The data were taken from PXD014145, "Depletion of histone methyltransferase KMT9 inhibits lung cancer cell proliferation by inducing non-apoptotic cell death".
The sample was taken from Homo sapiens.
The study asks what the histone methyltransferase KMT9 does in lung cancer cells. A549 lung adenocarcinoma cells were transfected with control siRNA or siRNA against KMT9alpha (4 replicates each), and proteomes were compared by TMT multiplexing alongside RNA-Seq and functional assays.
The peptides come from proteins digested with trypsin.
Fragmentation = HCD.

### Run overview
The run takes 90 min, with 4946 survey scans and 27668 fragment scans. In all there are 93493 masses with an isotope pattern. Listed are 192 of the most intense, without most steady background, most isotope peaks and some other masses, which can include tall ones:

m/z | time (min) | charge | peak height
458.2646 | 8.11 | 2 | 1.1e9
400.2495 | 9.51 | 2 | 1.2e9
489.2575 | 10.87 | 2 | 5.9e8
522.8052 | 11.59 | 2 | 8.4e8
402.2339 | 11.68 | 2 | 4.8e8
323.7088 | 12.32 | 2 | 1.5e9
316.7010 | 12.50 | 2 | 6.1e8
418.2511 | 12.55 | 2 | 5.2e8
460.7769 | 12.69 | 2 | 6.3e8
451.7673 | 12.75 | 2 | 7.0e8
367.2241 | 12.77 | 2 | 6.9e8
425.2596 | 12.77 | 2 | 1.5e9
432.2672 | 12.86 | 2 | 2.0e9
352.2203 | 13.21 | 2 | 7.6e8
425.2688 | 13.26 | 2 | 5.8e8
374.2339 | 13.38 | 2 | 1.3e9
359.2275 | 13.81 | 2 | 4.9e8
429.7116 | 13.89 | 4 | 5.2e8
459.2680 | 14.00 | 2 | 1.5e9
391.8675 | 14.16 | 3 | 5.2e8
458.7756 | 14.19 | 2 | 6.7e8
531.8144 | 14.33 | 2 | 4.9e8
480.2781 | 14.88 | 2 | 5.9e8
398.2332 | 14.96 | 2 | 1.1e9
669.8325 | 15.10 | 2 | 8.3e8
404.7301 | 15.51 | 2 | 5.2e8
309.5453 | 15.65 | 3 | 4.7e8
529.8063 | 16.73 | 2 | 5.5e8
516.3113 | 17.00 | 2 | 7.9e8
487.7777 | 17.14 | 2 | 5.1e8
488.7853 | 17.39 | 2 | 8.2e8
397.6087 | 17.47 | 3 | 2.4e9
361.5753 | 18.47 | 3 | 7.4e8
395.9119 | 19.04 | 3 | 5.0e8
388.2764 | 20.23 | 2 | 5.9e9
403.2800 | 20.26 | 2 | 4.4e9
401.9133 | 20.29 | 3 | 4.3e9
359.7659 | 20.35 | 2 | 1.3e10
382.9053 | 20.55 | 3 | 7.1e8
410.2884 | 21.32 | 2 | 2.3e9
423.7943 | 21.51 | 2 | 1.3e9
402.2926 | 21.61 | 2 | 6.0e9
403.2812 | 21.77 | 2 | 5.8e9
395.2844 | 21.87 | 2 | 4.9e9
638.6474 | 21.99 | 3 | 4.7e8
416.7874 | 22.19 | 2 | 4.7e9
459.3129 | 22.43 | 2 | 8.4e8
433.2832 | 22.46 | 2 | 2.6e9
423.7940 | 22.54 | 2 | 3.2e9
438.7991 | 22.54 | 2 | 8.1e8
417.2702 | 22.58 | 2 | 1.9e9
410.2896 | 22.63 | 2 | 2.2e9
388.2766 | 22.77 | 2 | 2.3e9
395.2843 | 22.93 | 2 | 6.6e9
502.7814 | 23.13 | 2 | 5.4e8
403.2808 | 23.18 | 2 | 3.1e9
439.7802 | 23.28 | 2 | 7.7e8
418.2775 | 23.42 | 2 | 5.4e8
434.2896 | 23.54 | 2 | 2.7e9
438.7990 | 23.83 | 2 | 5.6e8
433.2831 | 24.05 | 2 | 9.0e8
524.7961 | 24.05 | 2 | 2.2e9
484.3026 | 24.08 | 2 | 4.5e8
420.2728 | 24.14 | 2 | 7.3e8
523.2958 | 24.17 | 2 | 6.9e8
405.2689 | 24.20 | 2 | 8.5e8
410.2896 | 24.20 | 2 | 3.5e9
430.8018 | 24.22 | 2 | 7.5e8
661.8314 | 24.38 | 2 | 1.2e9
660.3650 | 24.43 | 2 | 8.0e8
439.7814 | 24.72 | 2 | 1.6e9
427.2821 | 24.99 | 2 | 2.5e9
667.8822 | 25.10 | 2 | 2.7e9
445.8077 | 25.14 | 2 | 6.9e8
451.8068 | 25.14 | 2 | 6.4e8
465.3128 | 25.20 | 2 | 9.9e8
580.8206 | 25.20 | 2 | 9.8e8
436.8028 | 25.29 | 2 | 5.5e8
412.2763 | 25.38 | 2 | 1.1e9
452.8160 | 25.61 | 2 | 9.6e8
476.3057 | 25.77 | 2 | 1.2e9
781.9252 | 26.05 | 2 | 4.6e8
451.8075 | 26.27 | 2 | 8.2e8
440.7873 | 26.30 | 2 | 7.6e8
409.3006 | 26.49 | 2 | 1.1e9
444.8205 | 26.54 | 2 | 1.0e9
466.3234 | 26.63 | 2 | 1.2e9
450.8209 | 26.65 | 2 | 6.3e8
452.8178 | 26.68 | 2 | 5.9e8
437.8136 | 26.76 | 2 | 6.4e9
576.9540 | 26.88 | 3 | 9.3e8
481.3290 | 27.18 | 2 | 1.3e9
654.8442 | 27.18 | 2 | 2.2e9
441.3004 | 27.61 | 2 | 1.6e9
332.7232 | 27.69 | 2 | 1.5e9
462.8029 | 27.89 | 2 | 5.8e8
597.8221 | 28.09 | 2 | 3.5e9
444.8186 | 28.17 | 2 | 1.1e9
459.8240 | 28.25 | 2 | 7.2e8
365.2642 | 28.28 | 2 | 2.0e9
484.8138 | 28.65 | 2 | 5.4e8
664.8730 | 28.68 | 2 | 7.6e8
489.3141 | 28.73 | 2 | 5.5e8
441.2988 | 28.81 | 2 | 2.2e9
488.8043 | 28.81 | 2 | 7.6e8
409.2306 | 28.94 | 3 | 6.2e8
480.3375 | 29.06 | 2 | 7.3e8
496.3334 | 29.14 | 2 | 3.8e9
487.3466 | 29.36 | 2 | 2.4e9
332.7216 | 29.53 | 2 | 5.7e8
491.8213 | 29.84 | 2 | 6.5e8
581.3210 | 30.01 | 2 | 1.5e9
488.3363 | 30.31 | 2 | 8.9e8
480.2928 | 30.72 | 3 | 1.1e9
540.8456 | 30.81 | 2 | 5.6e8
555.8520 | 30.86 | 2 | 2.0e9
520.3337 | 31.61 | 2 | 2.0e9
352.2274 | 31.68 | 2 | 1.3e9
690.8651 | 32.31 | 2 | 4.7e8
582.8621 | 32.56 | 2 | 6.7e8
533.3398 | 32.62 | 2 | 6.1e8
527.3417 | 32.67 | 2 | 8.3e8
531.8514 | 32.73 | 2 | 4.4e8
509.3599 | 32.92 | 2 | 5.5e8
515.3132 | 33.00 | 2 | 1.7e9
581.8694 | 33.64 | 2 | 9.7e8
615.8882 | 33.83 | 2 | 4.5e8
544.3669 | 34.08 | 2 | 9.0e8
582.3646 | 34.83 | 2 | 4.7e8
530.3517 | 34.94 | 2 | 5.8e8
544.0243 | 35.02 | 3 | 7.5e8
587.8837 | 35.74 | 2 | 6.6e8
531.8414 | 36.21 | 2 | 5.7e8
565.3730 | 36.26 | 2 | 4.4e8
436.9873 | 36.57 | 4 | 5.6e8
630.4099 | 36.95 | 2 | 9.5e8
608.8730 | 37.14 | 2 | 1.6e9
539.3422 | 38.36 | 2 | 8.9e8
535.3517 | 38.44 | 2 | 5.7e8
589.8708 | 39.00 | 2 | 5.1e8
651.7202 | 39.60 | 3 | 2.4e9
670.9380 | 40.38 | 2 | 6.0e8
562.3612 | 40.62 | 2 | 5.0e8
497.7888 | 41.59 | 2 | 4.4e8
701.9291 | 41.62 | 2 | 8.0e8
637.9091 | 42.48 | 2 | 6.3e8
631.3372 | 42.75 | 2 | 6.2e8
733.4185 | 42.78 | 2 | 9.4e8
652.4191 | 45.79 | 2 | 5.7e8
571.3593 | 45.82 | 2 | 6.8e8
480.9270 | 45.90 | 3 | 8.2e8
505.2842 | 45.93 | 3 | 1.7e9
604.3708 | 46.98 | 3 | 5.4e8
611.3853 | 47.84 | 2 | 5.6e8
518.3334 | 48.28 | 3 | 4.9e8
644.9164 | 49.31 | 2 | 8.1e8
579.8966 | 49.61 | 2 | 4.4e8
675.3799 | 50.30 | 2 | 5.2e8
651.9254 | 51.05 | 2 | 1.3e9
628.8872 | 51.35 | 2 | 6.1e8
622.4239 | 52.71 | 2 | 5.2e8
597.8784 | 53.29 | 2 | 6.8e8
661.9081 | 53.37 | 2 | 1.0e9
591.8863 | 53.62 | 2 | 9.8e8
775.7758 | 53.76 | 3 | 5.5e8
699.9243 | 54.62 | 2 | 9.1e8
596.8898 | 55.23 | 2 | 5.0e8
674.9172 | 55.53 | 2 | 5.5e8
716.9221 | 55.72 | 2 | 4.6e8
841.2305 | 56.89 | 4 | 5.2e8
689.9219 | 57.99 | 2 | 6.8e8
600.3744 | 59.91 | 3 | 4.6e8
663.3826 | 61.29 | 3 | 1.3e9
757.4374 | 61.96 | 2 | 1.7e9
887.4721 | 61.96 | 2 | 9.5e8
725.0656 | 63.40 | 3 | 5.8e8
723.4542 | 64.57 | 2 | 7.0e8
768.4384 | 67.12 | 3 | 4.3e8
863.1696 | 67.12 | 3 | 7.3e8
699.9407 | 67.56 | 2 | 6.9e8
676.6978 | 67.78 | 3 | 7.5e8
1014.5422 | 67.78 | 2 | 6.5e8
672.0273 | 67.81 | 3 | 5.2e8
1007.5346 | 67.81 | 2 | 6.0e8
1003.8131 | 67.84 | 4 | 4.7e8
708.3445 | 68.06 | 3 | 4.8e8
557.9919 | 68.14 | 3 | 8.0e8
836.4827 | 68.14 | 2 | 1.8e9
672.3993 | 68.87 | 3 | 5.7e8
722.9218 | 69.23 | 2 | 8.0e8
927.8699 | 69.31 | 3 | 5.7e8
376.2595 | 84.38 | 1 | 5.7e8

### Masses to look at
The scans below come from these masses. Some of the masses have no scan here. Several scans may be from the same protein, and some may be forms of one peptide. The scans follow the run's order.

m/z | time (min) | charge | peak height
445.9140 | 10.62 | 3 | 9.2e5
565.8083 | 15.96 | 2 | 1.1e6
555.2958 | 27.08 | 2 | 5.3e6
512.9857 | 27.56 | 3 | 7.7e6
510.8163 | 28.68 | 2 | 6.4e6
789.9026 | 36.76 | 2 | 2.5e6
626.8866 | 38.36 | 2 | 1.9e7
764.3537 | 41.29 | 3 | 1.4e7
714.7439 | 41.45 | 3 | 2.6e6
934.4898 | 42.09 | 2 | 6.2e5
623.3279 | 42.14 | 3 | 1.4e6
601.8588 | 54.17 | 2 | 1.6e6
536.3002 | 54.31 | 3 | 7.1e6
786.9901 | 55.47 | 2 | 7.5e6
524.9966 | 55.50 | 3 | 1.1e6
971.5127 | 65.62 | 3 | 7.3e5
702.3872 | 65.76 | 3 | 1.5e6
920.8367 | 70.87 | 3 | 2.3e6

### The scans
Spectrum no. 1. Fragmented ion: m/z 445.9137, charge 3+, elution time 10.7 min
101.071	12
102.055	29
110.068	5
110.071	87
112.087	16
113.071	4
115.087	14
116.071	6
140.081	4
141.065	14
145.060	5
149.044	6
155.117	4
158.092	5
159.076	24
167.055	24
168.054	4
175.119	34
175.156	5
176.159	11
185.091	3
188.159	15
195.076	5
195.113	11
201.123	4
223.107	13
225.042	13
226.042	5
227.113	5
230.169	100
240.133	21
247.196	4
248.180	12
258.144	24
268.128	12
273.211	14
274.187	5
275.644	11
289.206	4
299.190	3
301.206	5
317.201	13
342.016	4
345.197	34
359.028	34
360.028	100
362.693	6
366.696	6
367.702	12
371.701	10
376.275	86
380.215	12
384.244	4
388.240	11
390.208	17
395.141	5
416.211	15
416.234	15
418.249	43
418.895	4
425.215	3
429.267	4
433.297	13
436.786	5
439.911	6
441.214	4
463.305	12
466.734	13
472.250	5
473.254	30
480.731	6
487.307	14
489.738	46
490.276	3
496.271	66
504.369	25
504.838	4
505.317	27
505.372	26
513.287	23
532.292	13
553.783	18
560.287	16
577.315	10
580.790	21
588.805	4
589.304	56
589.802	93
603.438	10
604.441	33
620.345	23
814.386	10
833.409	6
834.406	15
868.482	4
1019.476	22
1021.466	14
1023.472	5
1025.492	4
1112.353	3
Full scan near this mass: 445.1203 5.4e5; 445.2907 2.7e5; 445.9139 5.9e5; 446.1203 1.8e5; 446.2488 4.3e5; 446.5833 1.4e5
Assignments: 102.055 = immonium E | 112.087 = immonium R-NH3 | 230.169 = tag ion | 317.201 = a1 | 345.197 = b1 | 376.275 = y1 | 380.215 = y4-NH3^2 | 388.240 = a2 | 416.211 = b6^2 | 416.234 = b2 | 439.911 = prec-H2O^3 | 473.254 = b3 | 480.731 = b7^2 | 487.307 = y2-H2O | 496.271 = y7^2 | 505.317 = y2 | 532.292 = a4 | 560.287 = b4 | 620.345 = y3 | 814.386 = b6-NH3
Candidate peptides:
- [TMT6plex]-DAGSRDEK[TMT6plex], high

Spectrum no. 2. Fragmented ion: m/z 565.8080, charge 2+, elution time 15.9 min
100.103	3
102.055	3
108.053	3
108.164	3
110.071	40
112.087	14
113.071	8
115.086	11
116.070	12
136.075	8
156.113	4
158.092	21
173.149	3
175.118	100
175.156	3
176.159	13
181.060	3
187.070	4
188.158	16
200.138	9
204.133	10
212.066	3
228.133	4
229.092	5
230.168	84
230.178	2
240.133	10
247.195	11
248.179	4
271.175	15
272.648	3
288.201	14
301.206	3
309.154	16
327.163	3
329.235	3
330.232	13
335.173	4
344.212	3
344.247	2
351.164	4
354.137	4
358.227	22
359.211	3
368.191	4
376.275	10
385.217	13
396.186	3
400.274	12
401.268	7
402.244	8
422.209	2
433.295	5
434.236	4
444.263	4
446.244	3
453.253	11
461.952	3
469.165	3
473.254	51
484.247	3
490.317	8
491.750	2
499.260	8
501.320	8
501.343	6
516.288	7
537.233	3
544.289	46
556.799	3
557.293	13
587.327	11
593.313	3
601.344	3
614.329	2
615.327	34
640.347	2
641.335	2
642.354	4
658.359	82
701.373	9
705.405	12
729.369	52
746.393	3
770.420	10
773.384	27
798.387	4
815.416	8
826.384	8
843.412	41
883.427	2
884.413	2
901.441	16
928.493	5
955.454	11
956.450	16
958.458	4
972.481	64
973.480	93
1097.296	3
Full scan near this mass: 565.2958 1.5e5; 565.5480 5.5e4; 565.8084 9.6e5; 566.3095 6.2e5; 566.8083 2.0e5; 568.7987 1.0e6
Assignments: 112.087 = immonium R-NH3 | 158.092 = y1-NH3 | 175.118 = y1 | 187.070 = internal DA | 200.138 = internal NL-CO | 228.133 = internal NL | 229.092 = internal NN | 230.168 = tag ion | 271.175 = y2-NH3 | 288.201 = y2 | 330.232 = a1 | 358.227 = b1 | 385.217 = y3-NH3 | 402.244 = y3 | 473.254 = b2 | 499.260 = y4-NH3 | 516.288 = y4 | 544.289 = b3 | 556.799 = prec-H2O^2 | 557.293 = prec-NH3^2 | 587.327 = y5 | 615.327 = b4 | 641.335 = y6-NH3 | 658.359 = y6 | 701.373 = a5 | 729.369 = b5 | 773.384 = y7 | 815.416 = a6 | 826.384 = b6-NH3 | 843.412 = b6
Candidate peptides:
- [TMT6plex]-QDAANNLR, high

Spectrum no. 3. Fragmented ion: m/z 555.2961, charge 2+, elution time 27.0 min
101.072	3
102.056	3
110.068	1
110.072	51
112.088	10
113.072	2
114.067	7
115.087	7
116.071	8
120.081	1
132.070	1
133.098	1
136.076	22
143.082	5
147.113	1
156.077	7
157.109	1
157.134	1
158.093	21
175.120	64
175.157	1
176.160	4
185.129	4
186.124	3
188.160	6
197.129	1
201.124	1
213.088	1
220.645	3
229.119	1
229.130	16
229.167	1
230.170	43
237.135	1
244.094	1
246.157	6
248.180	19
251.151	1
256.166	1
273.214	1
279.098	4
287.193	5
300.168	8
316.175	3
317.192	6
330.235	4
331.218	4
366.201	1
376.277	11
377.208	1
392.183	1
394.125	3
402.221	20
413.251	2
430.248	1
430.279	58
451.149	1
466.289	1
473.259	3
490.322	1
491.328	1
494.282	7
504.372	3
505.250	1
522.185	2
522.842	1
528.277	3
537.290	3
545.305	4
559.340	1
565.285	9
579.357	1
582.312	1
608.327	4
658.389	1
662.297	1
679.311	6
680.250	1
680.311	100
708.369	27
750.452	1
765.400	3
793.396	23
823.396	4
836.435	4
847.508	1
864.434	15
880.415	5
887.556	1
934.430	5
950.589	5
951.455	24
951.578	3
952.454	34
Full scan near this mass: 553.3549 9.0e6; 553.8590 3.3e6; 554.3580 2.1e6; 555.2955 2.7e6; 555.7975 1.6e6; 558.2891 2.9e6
Assignments: 112.088 = immonium R-NH3 | 115.087 = internal AA-CO | 136.076 = immonium Y | 143.082 = internal AA | 157.109 = y1-H2O | 157.134 = internal IA-CO | 158.093 = y1-NH3 | 175.120 = y1 | 185.129 = internal IA | 201.124 = internal DI-CO | 229.119 = internal DI | 229.130 = y2-NH3 | 230.170 = tag ion | 246.157 = y2 | 256.166 = internal IAA | 279.098 = internal DY | 287.193 = b1 | 300.168 = y3-NH3 | 317.192 = y3 | 392.183 = internal YDI | 394.125 = internal DYD | 402.221 = b2 | 413.251 = y4-NH3 | 430.279 = y4 | 528.277 = y5-NH3 | 537.290 = a3 | 545.305 = y5 | 565.285 = b3 | 662.297 = b4-H2O | 680.311 = b4 | 708.369 = y6 | 765.400 = a5 | 793.396 = b5 | 823.396 = y7 | 836.435 = a6 | 864.434 = b6
Candidate peptides:
- [TMT6plex]-GDYDIAAR, high

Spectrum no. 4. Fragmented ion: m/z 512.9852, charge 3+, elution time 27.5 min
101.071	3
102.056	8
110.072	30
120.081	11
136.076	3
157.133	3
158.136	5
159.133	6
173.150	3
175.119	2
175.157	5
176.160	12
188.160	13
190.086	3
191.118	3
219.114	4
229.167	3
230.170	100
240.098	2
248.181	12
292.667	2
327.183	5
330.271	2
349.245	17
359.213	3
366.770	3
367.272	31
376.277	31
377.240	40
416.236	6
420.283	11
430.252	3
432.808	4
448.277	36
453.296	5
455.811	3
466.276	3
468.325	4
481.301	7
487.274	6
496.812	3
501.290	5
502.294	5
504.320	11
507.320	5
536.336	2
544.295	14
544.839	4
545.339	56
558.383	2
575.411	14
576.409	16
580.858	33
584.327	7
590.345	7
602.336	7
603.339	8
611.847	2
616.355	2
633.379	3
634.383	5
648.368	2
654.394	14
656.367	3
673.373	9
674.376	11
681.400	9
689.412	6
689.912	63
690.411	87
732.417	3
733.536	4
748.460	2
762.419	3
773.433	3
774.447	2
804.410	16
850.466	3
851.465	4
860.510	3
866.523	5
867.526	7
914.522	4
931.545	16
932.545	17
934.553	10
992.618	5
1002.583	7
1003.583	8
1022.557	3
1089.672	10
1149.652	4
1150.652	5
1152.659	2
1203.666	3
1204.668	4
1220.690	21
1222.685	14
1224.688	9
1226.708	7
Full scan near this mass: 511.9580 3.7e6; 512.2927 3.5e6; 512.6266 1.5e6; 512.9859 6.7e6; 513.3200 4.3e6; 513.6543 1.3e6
Assignments: 120.081 = immonium F | 230.170 = tag ion | 349.245 = a1 | 367.272 = y2^2 | 376.277 = y1 | 377.240 = b1 | 420.283 = a2 | 448.277 = b2 | 453.296 = y4^2 | 496.812 = y5^2 | 536.336 = y6-H2O^2 | 580.858 = y7^2 | 733.536 = y2 | 804.410 = b6 | 992.618 = y5 | 1089.672 = y6
Candidate peptides:
- [TMT6plex]-FAPSGDK[TMT6plex]K[TMT6plex], high

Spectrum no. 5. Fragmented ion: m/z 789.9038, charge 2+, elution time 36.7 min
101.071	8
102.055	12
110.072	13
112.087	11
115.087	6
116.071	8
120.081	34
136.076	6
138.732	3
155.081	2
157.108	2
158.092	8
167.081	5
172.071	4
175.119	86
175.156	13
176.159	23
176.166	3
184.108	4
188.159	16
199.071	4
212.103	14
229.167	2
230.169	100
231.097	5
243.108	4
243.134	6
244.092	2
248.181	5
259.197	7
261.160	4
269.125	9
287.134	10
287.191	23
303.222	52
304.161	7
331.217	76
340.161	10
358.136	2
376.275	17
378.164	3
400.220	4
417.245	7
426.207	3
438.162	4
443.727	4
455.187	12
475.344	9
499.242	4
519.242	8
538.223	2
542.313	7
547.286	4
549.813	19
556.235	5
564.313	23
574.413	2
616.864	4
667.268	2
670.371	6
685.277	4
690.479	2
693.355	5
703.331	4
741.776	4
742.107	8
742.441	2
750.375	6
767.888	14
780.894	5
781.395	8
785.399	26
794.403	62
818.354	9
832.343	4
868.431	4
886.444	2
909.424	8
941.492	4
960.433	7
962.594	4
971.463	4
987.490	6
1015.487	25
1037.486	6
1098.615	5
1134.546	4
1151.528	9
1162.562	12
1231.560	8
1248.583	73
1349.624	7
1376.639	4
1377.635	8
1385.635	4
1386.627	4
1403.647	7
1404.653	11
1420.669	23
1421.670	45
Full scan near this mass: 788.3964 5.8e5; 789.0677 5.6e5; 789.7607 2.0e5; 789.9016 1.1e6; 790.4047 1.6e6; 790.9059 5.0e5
Assignments: 101.071 = immonium Q | 102.055 = immonium E | 112.087 = immonium R-NH3 | 120.081 = immonium F | 157.108 = y1-H2O | 158.092 = y1-NH3 | 175.119 = y1 | 184.108 = internal PN-CO | 212.103 = internal PN | 230.169 = tag ion | 231.097 = internal TE | 243.108 = internal NQ | 243.134 = internal LE | 244.092 = internal QD | 261.160 = internal FL | 287.134 = y2-NH3 | 303.222 = a1 | 304.161 = y2 | 331.217 = b1 | 340.161 = internal PNQ | 358.136 = internal NQD | 378.164 = internal TEF | 400.220 = y3-NH3 | 417.245 = y3 | 455.187 = internal PNQD | 519.242 = y8^2 | 542.313 = b3 | 547.286 = y4-NH3 | 556.235 = internal PNQDT | 564.313 = y4 | 670.371 = b4 | 685.277 = internal PNQDTE | 693.355 = y5 | 780.894 = prec-H2O^2 | 781.395 = prec-H2O^2 isotope | 785.399 = b5 | 794.403 = y6 | 868.431 = b6-H2O | 886.444 = b6 | 909.424 = y7 | 987.490 = a7 | 1015.487 = b7 | 1037.486 = y8 | 1151.528 = y9 | 1162.562 = b8 | 1231.560 = y10-NH3 | 1248.583 = y10
Candidate peptides:
- [TMT6plex]-TPNQDTEFLER, high

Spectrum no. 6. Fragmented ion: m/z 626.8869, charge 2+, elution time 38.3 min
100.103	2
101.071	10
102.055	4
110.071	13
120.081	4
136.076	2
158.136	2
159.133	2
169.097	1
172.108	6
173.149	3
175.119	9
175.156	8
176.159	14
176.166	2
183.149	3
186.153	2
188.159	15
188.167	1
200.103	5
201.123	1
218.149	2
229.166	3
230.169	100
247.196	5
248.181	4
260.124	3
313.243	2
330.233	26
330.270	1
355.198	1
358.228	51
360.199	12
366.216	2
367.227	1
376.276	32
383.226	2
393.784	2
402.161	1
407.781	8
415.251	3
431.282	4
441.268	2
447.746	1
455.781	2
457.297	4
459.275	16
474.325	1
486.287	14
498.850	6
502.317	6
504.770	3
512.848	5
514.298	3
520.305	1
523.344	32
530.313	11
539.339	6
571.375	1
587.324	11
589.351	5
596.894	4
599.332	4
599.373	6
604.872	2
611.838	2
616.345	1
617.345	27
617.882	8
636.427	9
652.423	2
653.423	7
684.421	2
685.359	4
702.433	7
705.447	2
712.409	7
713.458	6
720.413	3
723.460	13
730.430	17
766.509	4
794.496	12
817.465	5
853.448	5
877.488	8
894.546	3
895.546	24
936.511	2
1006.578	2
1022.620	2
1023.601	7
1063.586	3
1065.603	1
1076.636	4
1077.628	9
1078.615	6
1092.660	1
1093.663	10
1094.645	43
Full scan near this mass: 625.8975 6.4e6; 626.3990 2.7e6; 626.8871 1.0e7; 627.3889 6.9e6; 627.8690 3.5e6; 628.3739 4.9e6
Assignments: 101.071 = immonium Q | 120.081 = immonium F | 230.169 = tag ion | 260.124 = internal TAS | 330.233 = a1 | 358.228 = b1 | 376.276 = y1 | 431.282 = a2 | 441.268 = b2-H2O | 459.275 = b2 | 502.317 = a3 | 523.344 = y2 | 530.313 = b3 | 589.351 = a4 | 599.332 = b4-H2O | 617.345 = b4 | 617.882 = prec-H2O^2 | 636.427 = y3 | 702.433 = a5 | 705.447 = y4-H2O | 723.460 = y4 | 730.430 = b5 | 794.496 = y5 | 895.546 = y6
Candidate peptides:
- [TMT6plex]-QTASIFK[TMT6plex], high

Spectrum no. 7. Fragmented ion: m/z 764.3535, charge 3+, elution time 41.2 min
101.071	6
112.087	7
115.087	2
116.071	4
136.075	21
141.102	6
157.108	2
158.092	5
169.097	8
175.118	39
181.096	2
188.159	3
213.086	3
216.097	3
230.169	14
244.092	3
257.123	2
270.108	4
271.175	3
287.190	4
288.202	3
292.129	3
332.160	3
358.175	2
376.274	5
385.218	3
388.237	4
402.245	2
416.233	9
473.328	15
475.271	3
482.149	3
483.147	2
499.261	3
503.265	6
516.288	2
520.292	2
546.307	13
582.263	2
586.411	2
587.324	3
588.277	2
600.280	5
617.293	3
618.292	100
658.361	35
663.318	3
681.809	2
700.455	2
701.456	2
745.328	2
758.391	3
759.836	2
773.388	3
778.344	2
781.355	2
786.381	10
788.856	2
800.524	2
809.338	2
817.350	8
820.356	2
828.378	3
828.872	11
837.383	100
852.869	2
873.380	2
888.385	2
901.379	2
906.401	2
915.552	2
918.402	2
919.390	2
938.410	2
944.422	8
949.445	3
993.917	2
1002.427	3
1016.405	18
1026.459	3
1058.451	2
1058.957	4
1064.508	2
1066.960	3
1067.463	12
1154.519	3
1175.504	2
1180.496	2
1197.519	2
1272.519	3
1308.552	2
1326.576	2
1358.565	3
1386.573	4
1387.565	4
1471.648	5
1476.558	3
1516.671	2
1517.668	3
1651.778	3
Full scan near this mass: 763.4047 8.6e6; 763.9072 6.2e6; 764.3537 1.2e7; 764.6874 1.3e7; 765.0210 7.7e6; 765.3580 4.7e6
Assignments: -
Candidate peptides: no confident match

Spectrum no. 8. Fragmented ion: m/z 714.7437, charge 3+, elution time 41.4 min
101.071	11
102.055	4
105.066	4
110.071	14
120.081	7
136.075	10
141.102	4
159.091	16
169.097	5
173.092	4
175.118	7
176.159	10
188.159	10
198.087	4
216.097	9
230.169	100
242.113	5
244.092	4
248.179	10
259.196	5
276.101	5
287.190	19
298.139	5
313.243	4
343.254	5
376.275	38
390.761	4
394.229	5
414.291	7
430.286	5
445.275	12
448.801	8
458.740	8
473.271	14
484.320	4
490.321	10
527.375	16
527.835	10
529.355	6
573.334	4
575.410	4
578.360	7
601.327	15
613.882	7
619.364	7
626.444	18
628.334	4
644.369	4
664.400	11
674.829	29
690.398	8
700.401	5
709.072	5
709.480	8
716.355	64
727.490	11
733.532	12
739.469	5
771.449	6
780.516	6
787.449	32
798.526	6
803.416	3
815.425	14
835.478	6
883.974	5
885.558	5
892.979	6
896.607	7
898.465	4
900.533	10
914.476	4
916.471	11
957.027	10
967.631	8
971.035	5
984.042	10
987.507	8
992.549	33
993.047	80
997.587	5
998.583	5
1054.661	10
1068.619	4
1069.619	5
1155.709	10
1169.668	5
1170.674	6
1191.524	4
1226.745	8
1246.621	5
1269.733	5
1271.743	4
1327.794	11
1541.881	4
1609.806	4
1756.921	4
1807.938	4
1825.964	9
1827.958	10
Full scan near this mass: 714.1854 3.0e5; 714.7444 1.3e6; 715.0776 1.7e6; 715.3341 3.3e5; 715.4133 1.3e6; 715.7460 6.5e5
Assignments: 101.071 = immonium Q | 136.075 = immonium Y | 159.091 = immonium W | 230.169 = tag ion | 259.196 = a1 | 287.190 = b1 | 376.275 = y1 | 445.275 = a2 | 448.801 = y3^2 | 473.271 = b2 | 484.320 = y4^2 | 527.835 = y5^2 | 573.334 = a3 | 578.360 = y6^2 | 601.327 = b3 | 613.882 = y7^2 | 664.400 = y8^2 | 709.072 = prec-NH3^3 | 716.355 = b4 | 733.532 = y2 | 771.449 = y10^2 | 815.425 = b5 | 835.478 = y11^2 | 883.974 = b12^2 | 898.465 = b6-H2O | 916.471 = b6 | 967.631 = y4 | 987.507 = b7 | 1054.661 = y5 | 1155.709 = y6 | 1226.745 = y7 | 1246.621 = b10 | 1327.794 = y8 | 1541.881 = y10
Candidate peptides:
- [TMT6plex]-GWQDVTATSAYK[TMT6plex]K[TMT6plex], high

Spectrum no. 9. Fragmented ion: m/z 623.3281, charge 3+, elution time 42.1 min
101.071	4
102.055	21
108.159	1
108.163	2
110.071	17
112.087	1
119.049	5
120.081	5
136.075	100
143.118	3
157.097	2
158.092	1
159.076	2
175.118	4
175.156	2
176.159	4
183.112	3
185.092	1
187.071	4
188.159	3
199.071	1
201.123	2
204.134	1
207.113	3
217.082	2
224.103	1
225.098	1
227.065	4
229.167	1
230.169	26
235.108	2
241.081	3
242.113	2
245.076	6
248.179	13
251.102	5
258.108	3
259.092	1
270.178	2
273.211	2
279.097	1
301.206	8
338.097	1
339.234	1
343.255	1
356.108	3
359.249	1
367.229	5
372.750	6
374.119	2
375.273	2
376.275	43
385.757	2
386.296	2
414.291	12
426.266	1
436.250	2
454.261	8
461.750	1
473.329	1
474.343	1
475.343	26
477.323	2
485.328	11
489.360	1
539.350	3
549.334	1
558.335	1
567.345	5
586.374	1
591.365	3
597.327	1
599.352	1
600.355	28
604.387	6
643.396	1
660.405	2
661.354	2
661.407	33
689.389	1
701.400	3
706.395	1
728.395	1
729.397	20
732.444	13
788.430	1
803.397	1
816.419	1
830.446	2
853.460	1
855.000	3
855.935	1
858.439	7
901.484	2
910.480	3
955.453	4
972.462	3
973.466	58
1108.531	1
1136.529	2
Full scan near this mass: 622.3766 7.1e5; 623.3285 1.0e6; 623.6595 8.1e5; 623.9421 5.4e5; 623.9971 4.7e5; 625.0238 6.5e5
Assignments: 102.055 = immonium E | 136.075 = immonium Y | 159.076 = internal AD-CO | 187.071 = internal AD | 207.113 = internal YA-CO | 217.082 = internal DE-CO | 227.065 = internal DE-H2O | 230.169 = tag ion | 235.108 = internal YA | 241.081 = internal EE-H2O | 245.076 = internal DE | 251.102 = internal DY-CO | 258.108 = internal AGE | 259.092 = internal EE | 273.211 = a1 | 279.097 = internal DY | 301.206 = b1 | 356.108 = internal DEE-H2O | 359.249 = y1-NH3 | 374.119 = internal DEE | 376.275 = y1 | 386.296 = a2 | 414.291 = b2 | 475.343 = y2 | 485.328 = b3 | 586.374 = y3-H2O | 600.355 = b4 | 604.387 = y3 | 643.396 = y4-H2O | 661.407 = y4 | 701.400 = a5 | 729.397 = b5 | 732.444 = y5 | 830.446 = a6 | 858.439 = b6 | 955.453 = b7-H2O | 973.466 = b7 | 1108.531 = a8 | 1136.529 = b8
Candidate peptides:
- [TMT6plex]-AIADEEDYAGEVK[TMT6plex], high

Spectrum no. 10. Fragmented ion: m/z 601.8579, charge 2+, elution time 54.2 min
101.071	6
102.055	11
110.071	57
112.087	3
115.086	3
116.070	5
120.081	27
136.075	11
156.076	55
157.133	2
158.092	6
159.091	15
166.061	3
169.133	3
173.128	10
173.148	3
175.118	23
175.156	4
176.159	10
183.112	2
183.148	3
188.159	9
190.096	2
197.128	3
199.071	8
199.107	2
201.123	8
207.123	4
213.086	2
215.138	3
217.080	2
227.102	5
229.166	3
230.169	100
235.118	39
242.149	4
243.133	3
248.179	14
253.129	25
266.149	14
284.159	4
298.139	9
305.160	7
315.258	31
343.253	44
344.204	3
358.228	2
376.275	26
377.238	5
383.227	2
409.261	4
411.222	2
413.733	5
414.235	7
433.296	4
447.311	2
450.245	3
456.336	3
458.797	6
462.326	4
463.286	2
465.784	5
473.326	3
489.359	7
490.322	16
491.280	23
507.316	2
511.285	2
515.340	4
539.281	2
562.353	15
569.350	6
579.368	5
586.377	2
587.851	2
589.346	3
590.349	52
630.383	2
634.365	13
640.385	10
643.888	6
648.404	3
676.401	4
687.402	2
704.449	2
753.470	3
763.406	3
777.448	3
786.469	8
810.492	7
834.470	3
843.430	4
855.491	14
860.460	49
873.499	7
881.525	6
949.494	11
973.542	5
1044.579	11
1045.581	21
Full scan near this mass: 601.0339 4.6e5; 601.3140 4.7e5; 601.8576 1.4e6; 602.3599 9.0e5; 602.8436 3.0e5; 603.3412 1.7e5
Assignments: 102.055 = immonium E | 112.087 = immonium R-NH3 | 120.081 = immonium F | 158.092 = y1-NH3 | 175.118 = y1 | 230.169 = tag ion | 242.149 = internal ALG | 298.139 = internal PEA | 305.160 = y2-NH3 | 315.258 = a1 | 343.253 = b1 | 411.222 = internal PEAL | 450.245 = y4 | 539.281 = internal PEALGA | 569.350 = b3 | 634.365 = y6 | 640.385 = b4 | 753.470 = b5 | 763.406 = y7 | 810.492 = b6 | 843.430 = y8-NH3 | 860.460 = y8 | 881.525 = b7
Candidate peptides:
- [TMT6plex]-LPEALGAFR, high

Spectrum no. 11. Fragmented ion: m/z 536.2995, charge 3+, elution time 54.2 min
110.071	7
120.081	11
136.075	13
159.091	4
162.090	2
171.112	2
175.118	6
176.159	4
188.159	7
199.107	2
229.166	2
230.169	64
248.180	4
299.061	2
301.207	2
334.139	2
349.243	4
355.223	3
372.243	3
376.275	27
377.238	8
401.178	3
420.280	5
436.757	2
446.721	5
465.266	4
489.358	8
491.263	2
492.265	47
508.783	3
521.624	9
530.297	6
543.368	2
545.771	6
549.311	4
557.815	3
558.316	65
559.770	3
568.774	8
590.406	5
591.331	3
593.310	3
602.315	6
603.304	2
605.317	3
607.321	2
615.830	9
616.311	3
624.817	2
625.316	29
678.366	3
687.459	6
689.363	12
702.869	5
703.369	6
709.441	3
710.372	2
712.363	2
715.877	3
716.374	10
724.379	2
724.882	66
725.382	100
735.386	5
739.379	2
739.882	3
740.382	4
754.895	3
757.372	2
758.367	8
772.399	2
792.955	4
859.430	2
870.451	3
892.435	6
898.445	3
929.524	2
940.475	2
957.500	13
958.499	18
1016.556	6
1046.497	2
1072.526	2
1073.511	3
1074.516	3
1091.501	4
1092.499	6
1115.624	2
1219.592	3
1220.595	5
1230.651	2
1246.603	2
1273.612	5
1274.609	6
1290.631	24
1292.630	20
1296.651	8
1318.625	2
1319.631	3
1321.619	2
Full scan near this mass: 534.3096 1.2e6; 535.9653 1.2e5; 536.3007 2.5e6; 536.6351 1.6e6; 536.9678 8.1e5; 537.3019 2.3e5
Assignments: -
Candidate peptides: no reliable match

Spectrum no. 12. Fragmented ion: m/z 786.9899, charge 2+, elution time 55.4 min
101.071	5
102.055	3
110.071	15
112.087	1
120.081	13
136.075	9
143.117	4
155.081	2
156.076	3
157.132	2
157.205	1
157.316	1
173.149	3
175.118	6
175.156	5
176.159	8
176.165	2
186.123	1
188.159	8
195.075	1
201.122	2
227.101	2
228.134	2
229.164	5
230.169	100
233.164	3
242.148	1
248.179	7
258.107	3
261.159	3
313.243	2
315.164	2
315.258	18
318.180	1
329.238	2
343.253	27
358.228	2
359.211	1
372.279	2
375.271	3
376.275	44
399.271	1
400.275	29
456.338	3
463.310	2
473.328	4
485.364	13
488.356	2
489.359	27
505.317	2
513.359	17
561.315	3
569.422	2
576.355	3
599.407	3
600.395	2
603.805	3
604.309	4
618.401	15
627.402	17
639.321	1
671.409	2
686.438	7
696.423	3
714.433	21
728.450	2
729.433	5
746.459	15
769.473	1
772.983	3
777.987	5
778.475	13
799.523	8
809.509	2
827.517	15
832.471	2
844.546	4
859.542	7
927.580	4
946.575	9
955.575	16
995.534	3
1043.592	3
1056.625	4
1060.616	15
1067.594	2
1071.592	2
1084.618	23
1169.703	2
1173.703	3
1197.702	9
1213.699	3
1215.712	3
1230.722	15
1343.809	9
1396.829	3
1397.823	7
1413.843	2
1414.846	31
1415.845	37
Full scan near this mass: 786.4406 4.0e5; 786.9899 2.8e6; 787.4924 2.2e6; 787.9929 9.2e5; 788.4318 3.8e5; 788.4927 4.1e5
Assignments: 101.071 = immonium Q | 102.055 = immonium E | 201.122 = internal SL | 228.134 = internal IN | 230.169 = tag ion | 242.148 = internal LQ | 258.107 = internal QE | 315.164 = internal INS | 315.258 = a1 | 343.253 = b1 | 372.279 = a2 | 376.275 = y1 | 400.275 = b2 | 485.364 = a3 | 489.359 = y2 | 513.359 = b3 | 599.407 = a4 | 600.395 = y3-H2O | 618.401 = y3 | 627.402 = b4 | 686.438 = a5 | 696.423 = b5-H2O | 714.433 = b5 | 728.450 = y4-H2O | 729.433 = y4-NH3 | 746.459 = y4 | 777.987 = prec-H2O^2 | 778.475 = prec-NH3^2 | 799.523 = a6 | 809.509 = b6-H2O | 827.517 = b6 | 859.542 = y5 | 927.580 = a7 | 946.575 = y6 | 955.575 = b7 | 1043.592 = y7-NH3 | 1056.625 = a8 | 1060.616 = y7 | 1067.594 = b8-NH3 | 1084.618 = b8 | 1169.703 = a9 | 1173.703 = y8 | 1197.702 = b9 | 1213.699 = y9-NH3 | 1230.722 = y9
Candidate peptides:
- [TMT6plex]-LGINSLQELK[TMT6plex], high

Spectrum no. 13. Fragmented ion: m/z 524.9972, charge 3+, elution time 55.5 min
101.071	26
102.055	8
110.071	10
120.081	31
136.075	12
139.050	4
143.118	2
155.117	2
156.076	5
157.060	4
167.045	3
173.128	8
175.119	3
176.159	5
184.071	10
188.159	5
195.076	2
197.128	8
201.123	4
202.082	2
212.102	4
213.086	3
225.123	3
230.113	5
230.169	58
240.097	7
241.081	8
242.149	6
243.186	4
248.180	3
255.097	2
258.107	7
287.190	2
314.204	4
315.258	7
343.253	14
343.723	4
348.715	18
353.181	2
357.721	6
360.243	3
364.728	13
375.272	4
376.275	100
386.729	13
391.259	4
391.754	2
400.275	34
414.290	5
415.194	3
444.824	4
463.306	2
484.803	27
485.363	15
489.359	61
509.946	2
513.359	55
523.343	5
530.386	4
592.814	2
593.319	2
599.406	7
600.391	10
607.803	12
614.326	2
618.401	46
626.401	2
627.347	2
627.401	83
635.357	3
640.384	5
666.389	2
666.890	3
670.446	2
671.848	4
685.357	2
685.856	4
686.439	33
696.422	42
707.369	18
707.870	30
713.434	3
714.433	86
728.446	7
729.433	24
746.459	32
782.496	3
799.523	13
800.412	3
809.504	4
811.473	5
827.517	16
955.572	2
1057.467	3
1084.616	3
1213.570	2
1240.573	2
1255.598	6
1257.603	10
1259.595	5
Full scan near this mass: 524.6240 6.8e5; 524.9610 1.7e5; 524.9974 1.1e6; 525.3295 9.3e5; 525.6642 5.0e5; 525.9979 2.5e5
Same neutral mass as scan 12, at another charge and at about the same time. Recurring here: that scan's b5, b6, b7, b8, y1, y2, y3 and y4.
Assignments: 101.071 = immonium Q | 102.055 = immonium E | 173.128 = internal SL-CO | 184.071 = internal NS-H2O | 201.123 = internal SL | 202.082 = internal NS | 230.113 = internal QE-CO | 230.169 = tag ion | 240.097 = internal QE-H2O | 242.149 = internal LQ | 258.107 = internal QE | 315.258 = a1 | 343.253 = b1 | 364.728 = y4-H2O^2 | 376.275 = y1 | 400.275 = b2 | 485.363 = a3 | 489.359 = y2 | 513.359 = b3 | 599.406 = a4 | 600.391 = y3-H2O | 618.401 = y3 | 627.401 = b4 | 686.439 = a5 | 696.422 = b5-H2O | 714.433 = b5 | 728.446 = y4-H2O | 729.433 = y4-NH3 | 746.459 = y4 | 799.523 = a6 | 809.504 = b6-H2O | 827.517 = b6 | 955.572 = b7 | 1084.616 = b8
Candidate peptides:
- [TMT6plex]-LGINSLQELK[TMT6plex], high

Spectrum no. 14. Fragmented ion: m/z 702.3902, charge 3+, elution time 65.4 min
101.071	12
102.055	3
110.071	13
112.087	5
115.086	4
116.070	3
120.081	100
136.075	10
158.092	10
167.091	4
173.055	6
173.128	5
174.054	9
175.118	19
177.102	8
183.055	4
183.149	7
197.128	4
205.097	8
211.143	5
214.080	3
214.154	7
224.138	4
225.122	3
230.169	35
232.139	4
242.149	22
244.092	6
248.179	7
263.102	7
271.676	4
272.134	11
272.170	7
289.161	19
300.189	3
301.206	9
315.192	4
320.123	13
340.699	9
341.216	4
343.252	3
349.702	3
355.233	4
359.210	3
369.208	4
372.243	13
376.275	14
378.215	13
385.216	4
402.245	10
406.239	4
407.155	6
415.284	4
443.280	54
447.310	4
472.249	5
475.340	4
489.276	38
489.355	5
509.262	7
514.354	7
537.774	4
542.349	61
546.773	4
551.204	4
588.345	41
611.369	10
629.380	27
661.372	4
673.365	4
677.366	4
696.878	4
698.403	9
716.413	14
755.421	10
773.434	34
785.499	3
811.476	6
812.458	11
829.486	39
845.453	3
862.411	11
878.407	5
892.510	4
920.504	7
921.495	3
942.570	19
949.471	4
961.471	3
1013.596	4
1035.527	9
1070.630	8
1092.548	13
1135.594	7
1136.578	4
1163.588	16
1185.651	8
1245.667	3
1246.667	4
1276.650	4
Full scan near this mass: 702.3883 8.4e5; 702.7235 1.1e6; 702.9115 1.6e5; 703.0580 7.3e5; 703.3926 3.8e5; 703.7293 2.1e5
Assignments: 101.071 = immonium Q | 112.087 = immonium R-NH3 | 120.081 = immonium F | 158.092 = y1-NH3 | 173.055 = internal DG | 175.118 = y1 | 177.102 = internal GF-CO | 205.097 = internal GF | 214.154 = internal IQ-CO | 230.169 = tag ion | 232.139 = y2 | 242.149 = internal IQ | 244.092 = internal DGA | 263.102 = internal FD | 272.134 = y3-NH3 | 289.161 = y3 | 300.189 = internal LVS | 301.206 = b1 | 320.123 = internal GFD | 341.216 = internal QLV | 355.233 = internal IQL | 372.243 = b2 | 385.216 = y4-NH3 | 402.245 = y4 | 406.239 = y8-H2O^2 | 407.155 = internal SGFD | 415.284 = a3 | 443.280 = b3 | 472.249 = y5-NH3 | 489.276 = y5 | 514.354 = a4 | 542.349 = b4 | 588.345 = y6 | 611.369 = b5-H2O | 629.380 = b5 | 698.403 = b6-H2O | 716.413 = b6 | 755.421 = b7-H2O | 773.434 = b7 | 811.476 = y8-H2O | 812.458 = y8-NH3 | 829.486 = y8 | 892.510 = a8 | 920.504 = b8 | 942.570 = y9 | 1035.527 = b9 | 1070.630 = y11 | 1092.548 = b10 | 1135.594 = a11 | 1163.588 = b11 | 1185.651 = y12
Candidate peptides:
- [TMT6plex]-AAAVSSGFDGAIQLVSLGGR, high

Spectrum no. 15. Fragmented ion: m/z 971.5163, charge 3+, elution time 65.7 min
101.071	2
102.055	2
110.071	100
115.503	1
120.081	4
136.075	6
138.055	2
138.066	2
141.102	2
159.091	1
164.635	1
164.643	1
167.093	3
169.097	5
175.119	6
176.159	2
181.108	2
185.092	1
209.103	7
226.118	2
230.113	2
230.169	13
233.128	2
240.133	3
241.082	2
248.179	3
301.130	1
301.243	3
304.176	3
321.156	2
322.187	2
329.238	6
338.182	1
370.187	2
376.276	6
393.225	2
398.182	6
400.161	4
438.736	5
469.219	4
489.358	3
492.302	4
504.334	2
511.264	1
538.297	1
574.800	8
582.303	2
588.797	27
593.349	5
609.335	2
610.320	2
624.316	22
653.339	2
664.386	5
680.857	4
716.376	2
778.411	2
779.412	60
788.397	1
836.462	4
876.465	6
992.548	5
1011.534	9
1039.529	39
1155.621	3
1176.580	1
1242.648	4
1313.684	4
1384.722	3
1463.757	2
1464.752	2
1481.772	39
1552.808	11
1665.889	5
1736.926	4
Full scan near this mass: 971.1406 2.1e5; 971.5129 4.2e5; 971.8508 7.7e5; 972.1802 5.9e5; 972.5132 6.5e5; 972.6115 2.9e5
Assignments: 110.071 = immonium H | 136.075 = immonium Y | 141.102 = internal AP-CO | 169.097 = internal AP | 175.119 = y1 | 181.108 = internal HA-CO | 209.103 = internal HA | 230.113 = internal AAS | 230.169 = tag ion | 240.133 = internal APA | 301.130 = internal YH | 301.243 = a1 | 321.156 = y2-NH3 | 322.187 = internal HAL | 329.238 = b1 | 338.182 = y2 | 393.225 = internal HALA | 398.182 = internal PYH | 469.219 = internal PYHA | 492.302 = b2 | 538.297 = y4 | 582.303 = internal PYHAL | 588.797 = b8^2 | 593.349 = b3 | 609.335 = y5 | 624.316 = b9^2 | 653.339 = internal PYHALA | 664.386 = b4 | 680.857 = b10^2 | 716.376 = b11^2 | 779.412 = b5 | 836.462 = y8 | 876.465 = b6 | 992.548 = y10 | 1011.534 = a7 | 1039.529 = b7 | 1155.621 = y11 | 1176.580 = b8 | 1242.648 = y12 | 1313.684 = y13 | 1384.722 = y14 | 1463.757 = y15-H2O | 1464.752 = y15-NH3 | 1481.772 = y15 | 1552.808 = y16 | 1665.889 = y17 | 1736.926 = y18
Candidate peptides:
- [TMT6plex]-VYTADPYHALAPAASYGVGAVASLYR, fairly high

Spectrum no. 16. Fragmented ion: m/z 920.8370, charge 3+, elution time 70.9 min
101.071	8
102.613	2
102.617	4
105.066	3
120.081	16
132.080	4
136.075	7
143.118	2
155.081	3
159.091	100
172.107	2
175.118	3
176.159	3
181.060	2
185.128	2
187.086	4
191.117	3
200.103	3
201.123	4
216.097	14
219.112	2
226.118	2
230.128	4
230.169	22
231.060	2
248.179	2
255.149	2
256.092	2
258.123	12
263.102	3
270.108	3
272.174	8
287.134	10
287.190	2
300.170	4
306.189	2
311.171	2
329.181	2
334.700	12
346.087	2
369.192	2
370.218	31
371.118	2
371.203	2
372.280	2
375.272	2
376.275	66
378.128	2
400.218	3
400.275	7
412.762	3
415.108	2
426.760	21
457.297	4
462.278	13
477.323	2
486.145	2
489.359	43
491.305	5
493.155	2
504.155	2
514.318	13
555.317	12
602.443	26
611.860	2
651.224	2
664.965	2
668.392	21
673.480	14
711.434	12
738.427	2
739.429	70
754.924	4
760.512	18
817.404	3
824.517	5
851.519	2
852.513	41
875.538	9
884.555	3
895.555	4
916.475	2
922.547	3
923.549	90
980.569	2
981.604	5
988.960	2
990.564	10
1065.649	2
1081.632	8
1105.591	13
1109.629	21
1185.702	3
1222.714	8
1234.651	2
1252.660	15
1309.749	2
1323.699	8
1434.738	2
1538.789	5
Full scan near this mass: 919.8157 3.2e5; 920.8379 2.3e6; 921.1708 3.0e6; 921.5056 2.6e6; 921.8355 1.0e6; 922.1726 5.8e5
Assignments: 101.071 = immonium Q | 120.081 = immonium F | 155.081 = internal GP | 159.091 = immonium W | 172.107 = internal QA-CO | 185.128 = internal AI | 191.117 = internal AF-CO | 200.103 = internal QA | 201.123 = internal IS | 216.097 = internal SQ | 219.112 = internal AF | 226.118 = internal PGA | 230.128 = internal AW-CO | 230.169 = tag ion | 231.060 = internal DD | 258.123 = internal AW | 263.102 = internal FD | 272.174 = internal WI-CO | 287.134 = internal SQA | 287.190 = b1 | 300.170 = internal WI | 311.171 = internal ISQ-H2O | 329.181 = internal ISQ | 346.087 = internal DDD | 372.280 = a2 | 376.275 = y1 | 378.128 = internal FDD | 400.218 = internal ISQA | 400.275 = b2 | 457.297 = b3 | 489.359 = y2 | 493.155 = internal FDDD | 514.318 = b4 | 602.443 = y3 | 668.392 = b6 | 673.480 = y4 | 711.434 = a7 | 739.429 = b7 | 760.512 = y5 | 824.517 = a8 | 852.513 = b8 | 875.538 = y6 | 895.555 = a9 | 923.549 = b9 | 990.564 = y7 | 1081.632 = a10 | 1105.591 = y8 | 1109.629 = b10 | 1222.714 = b11 | 1234.651 = y9-H2O | 1252.660 = y9 | 1309.749 = b12 | 1323.699 = y10 | 1434.738 = y11-NH3 | 1538.789 = y12
Candidate peptides:
- [TMT6plex]-GLGGPGAIAWISQAFDDDSALLK[TMT6plex], high

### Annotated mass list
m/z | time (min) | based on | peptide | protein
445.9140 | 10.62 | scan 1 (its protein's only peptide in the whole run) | [TMT6plex]-DAGSRDEK[TMT6plex] | ASMTL (rests on one peptide)
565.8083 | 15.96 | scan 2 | [TMT6plex]-QDAANNLR | PDIA4
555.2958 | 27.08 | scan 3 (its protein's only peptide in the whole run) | [TMT6plex]-GDYDIAAR | VPS41 (rests on one peptide)
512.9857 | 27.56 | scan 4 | [TMT6plex]-FAPSGDK[TMT6plex]K[TMT6plex] | PDIA4
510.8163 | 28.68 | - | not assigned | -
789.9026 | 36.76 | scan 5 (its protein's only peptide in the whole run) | [TMT6plex]-TPNQDTEFLER | PNMA2 (rests on one peptide)
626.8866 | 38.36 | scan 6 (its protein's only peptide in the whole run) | [TMT6plex]-QTASIFK[TMT6plex] | MBD2 (or a close relative) (rests on one peptide)
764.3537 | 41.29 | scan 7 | not assigned | -
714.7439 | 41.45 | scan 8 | [TMT6plex]-GWQDVTATSAYK[TMT6plex]K[TMT6plex] | TPD52
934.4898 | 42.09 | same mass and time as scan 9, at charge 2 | [TMT6plex]-AIADEEDYAGEVK[TMT6plex] | PDIA4
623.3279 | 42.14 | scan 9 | [TMT6plex]-AIADEEDYAGEVK[TMT6plex] | PDIA4
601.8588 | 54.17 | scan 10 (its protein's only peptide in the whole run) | [TMT6plex]-LPEALGAFR | LONRF2 (rests on one peptide)
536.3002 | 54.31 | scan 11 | not assigned | -
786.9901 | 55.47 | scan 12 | [TMT6plex]-LGINSLQELK[TMT6plex] | TPD52
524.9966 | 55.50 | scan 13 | [TMT6plex]-LGINSLQELK[TMT6plex] | TPD52
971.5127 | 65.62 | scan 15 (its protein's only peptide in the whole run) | [TMT6plex]-VYTADPYHALAPAASYGVGAVASLYR | RBFOX2 (rests on one peptide)
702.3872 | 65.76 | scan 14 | [TMT6plex]-AAAVSSGFDGAIQLVSLGGR | AGRN
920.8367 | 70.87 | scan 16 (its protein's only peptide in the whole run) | [TMT6plex]-GLGGPGAIAWISQAFDDDSALLK[TMT6plex] | DOHH (rests on one peptide)

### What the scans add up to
- Scans 2, 4 and 9: 3 peptides of Protein disulfide-isomerase A4 (PDIA4, P13667). These scans cover residues 324-331, 451-463 and 605-612 of its 645 residues.
- Scans 8, 12 and 13: 2 peptides of Tumor protein D52 (TPD52, P55327). These scans cover residues 111-120 and 126-138 of its 224 residues.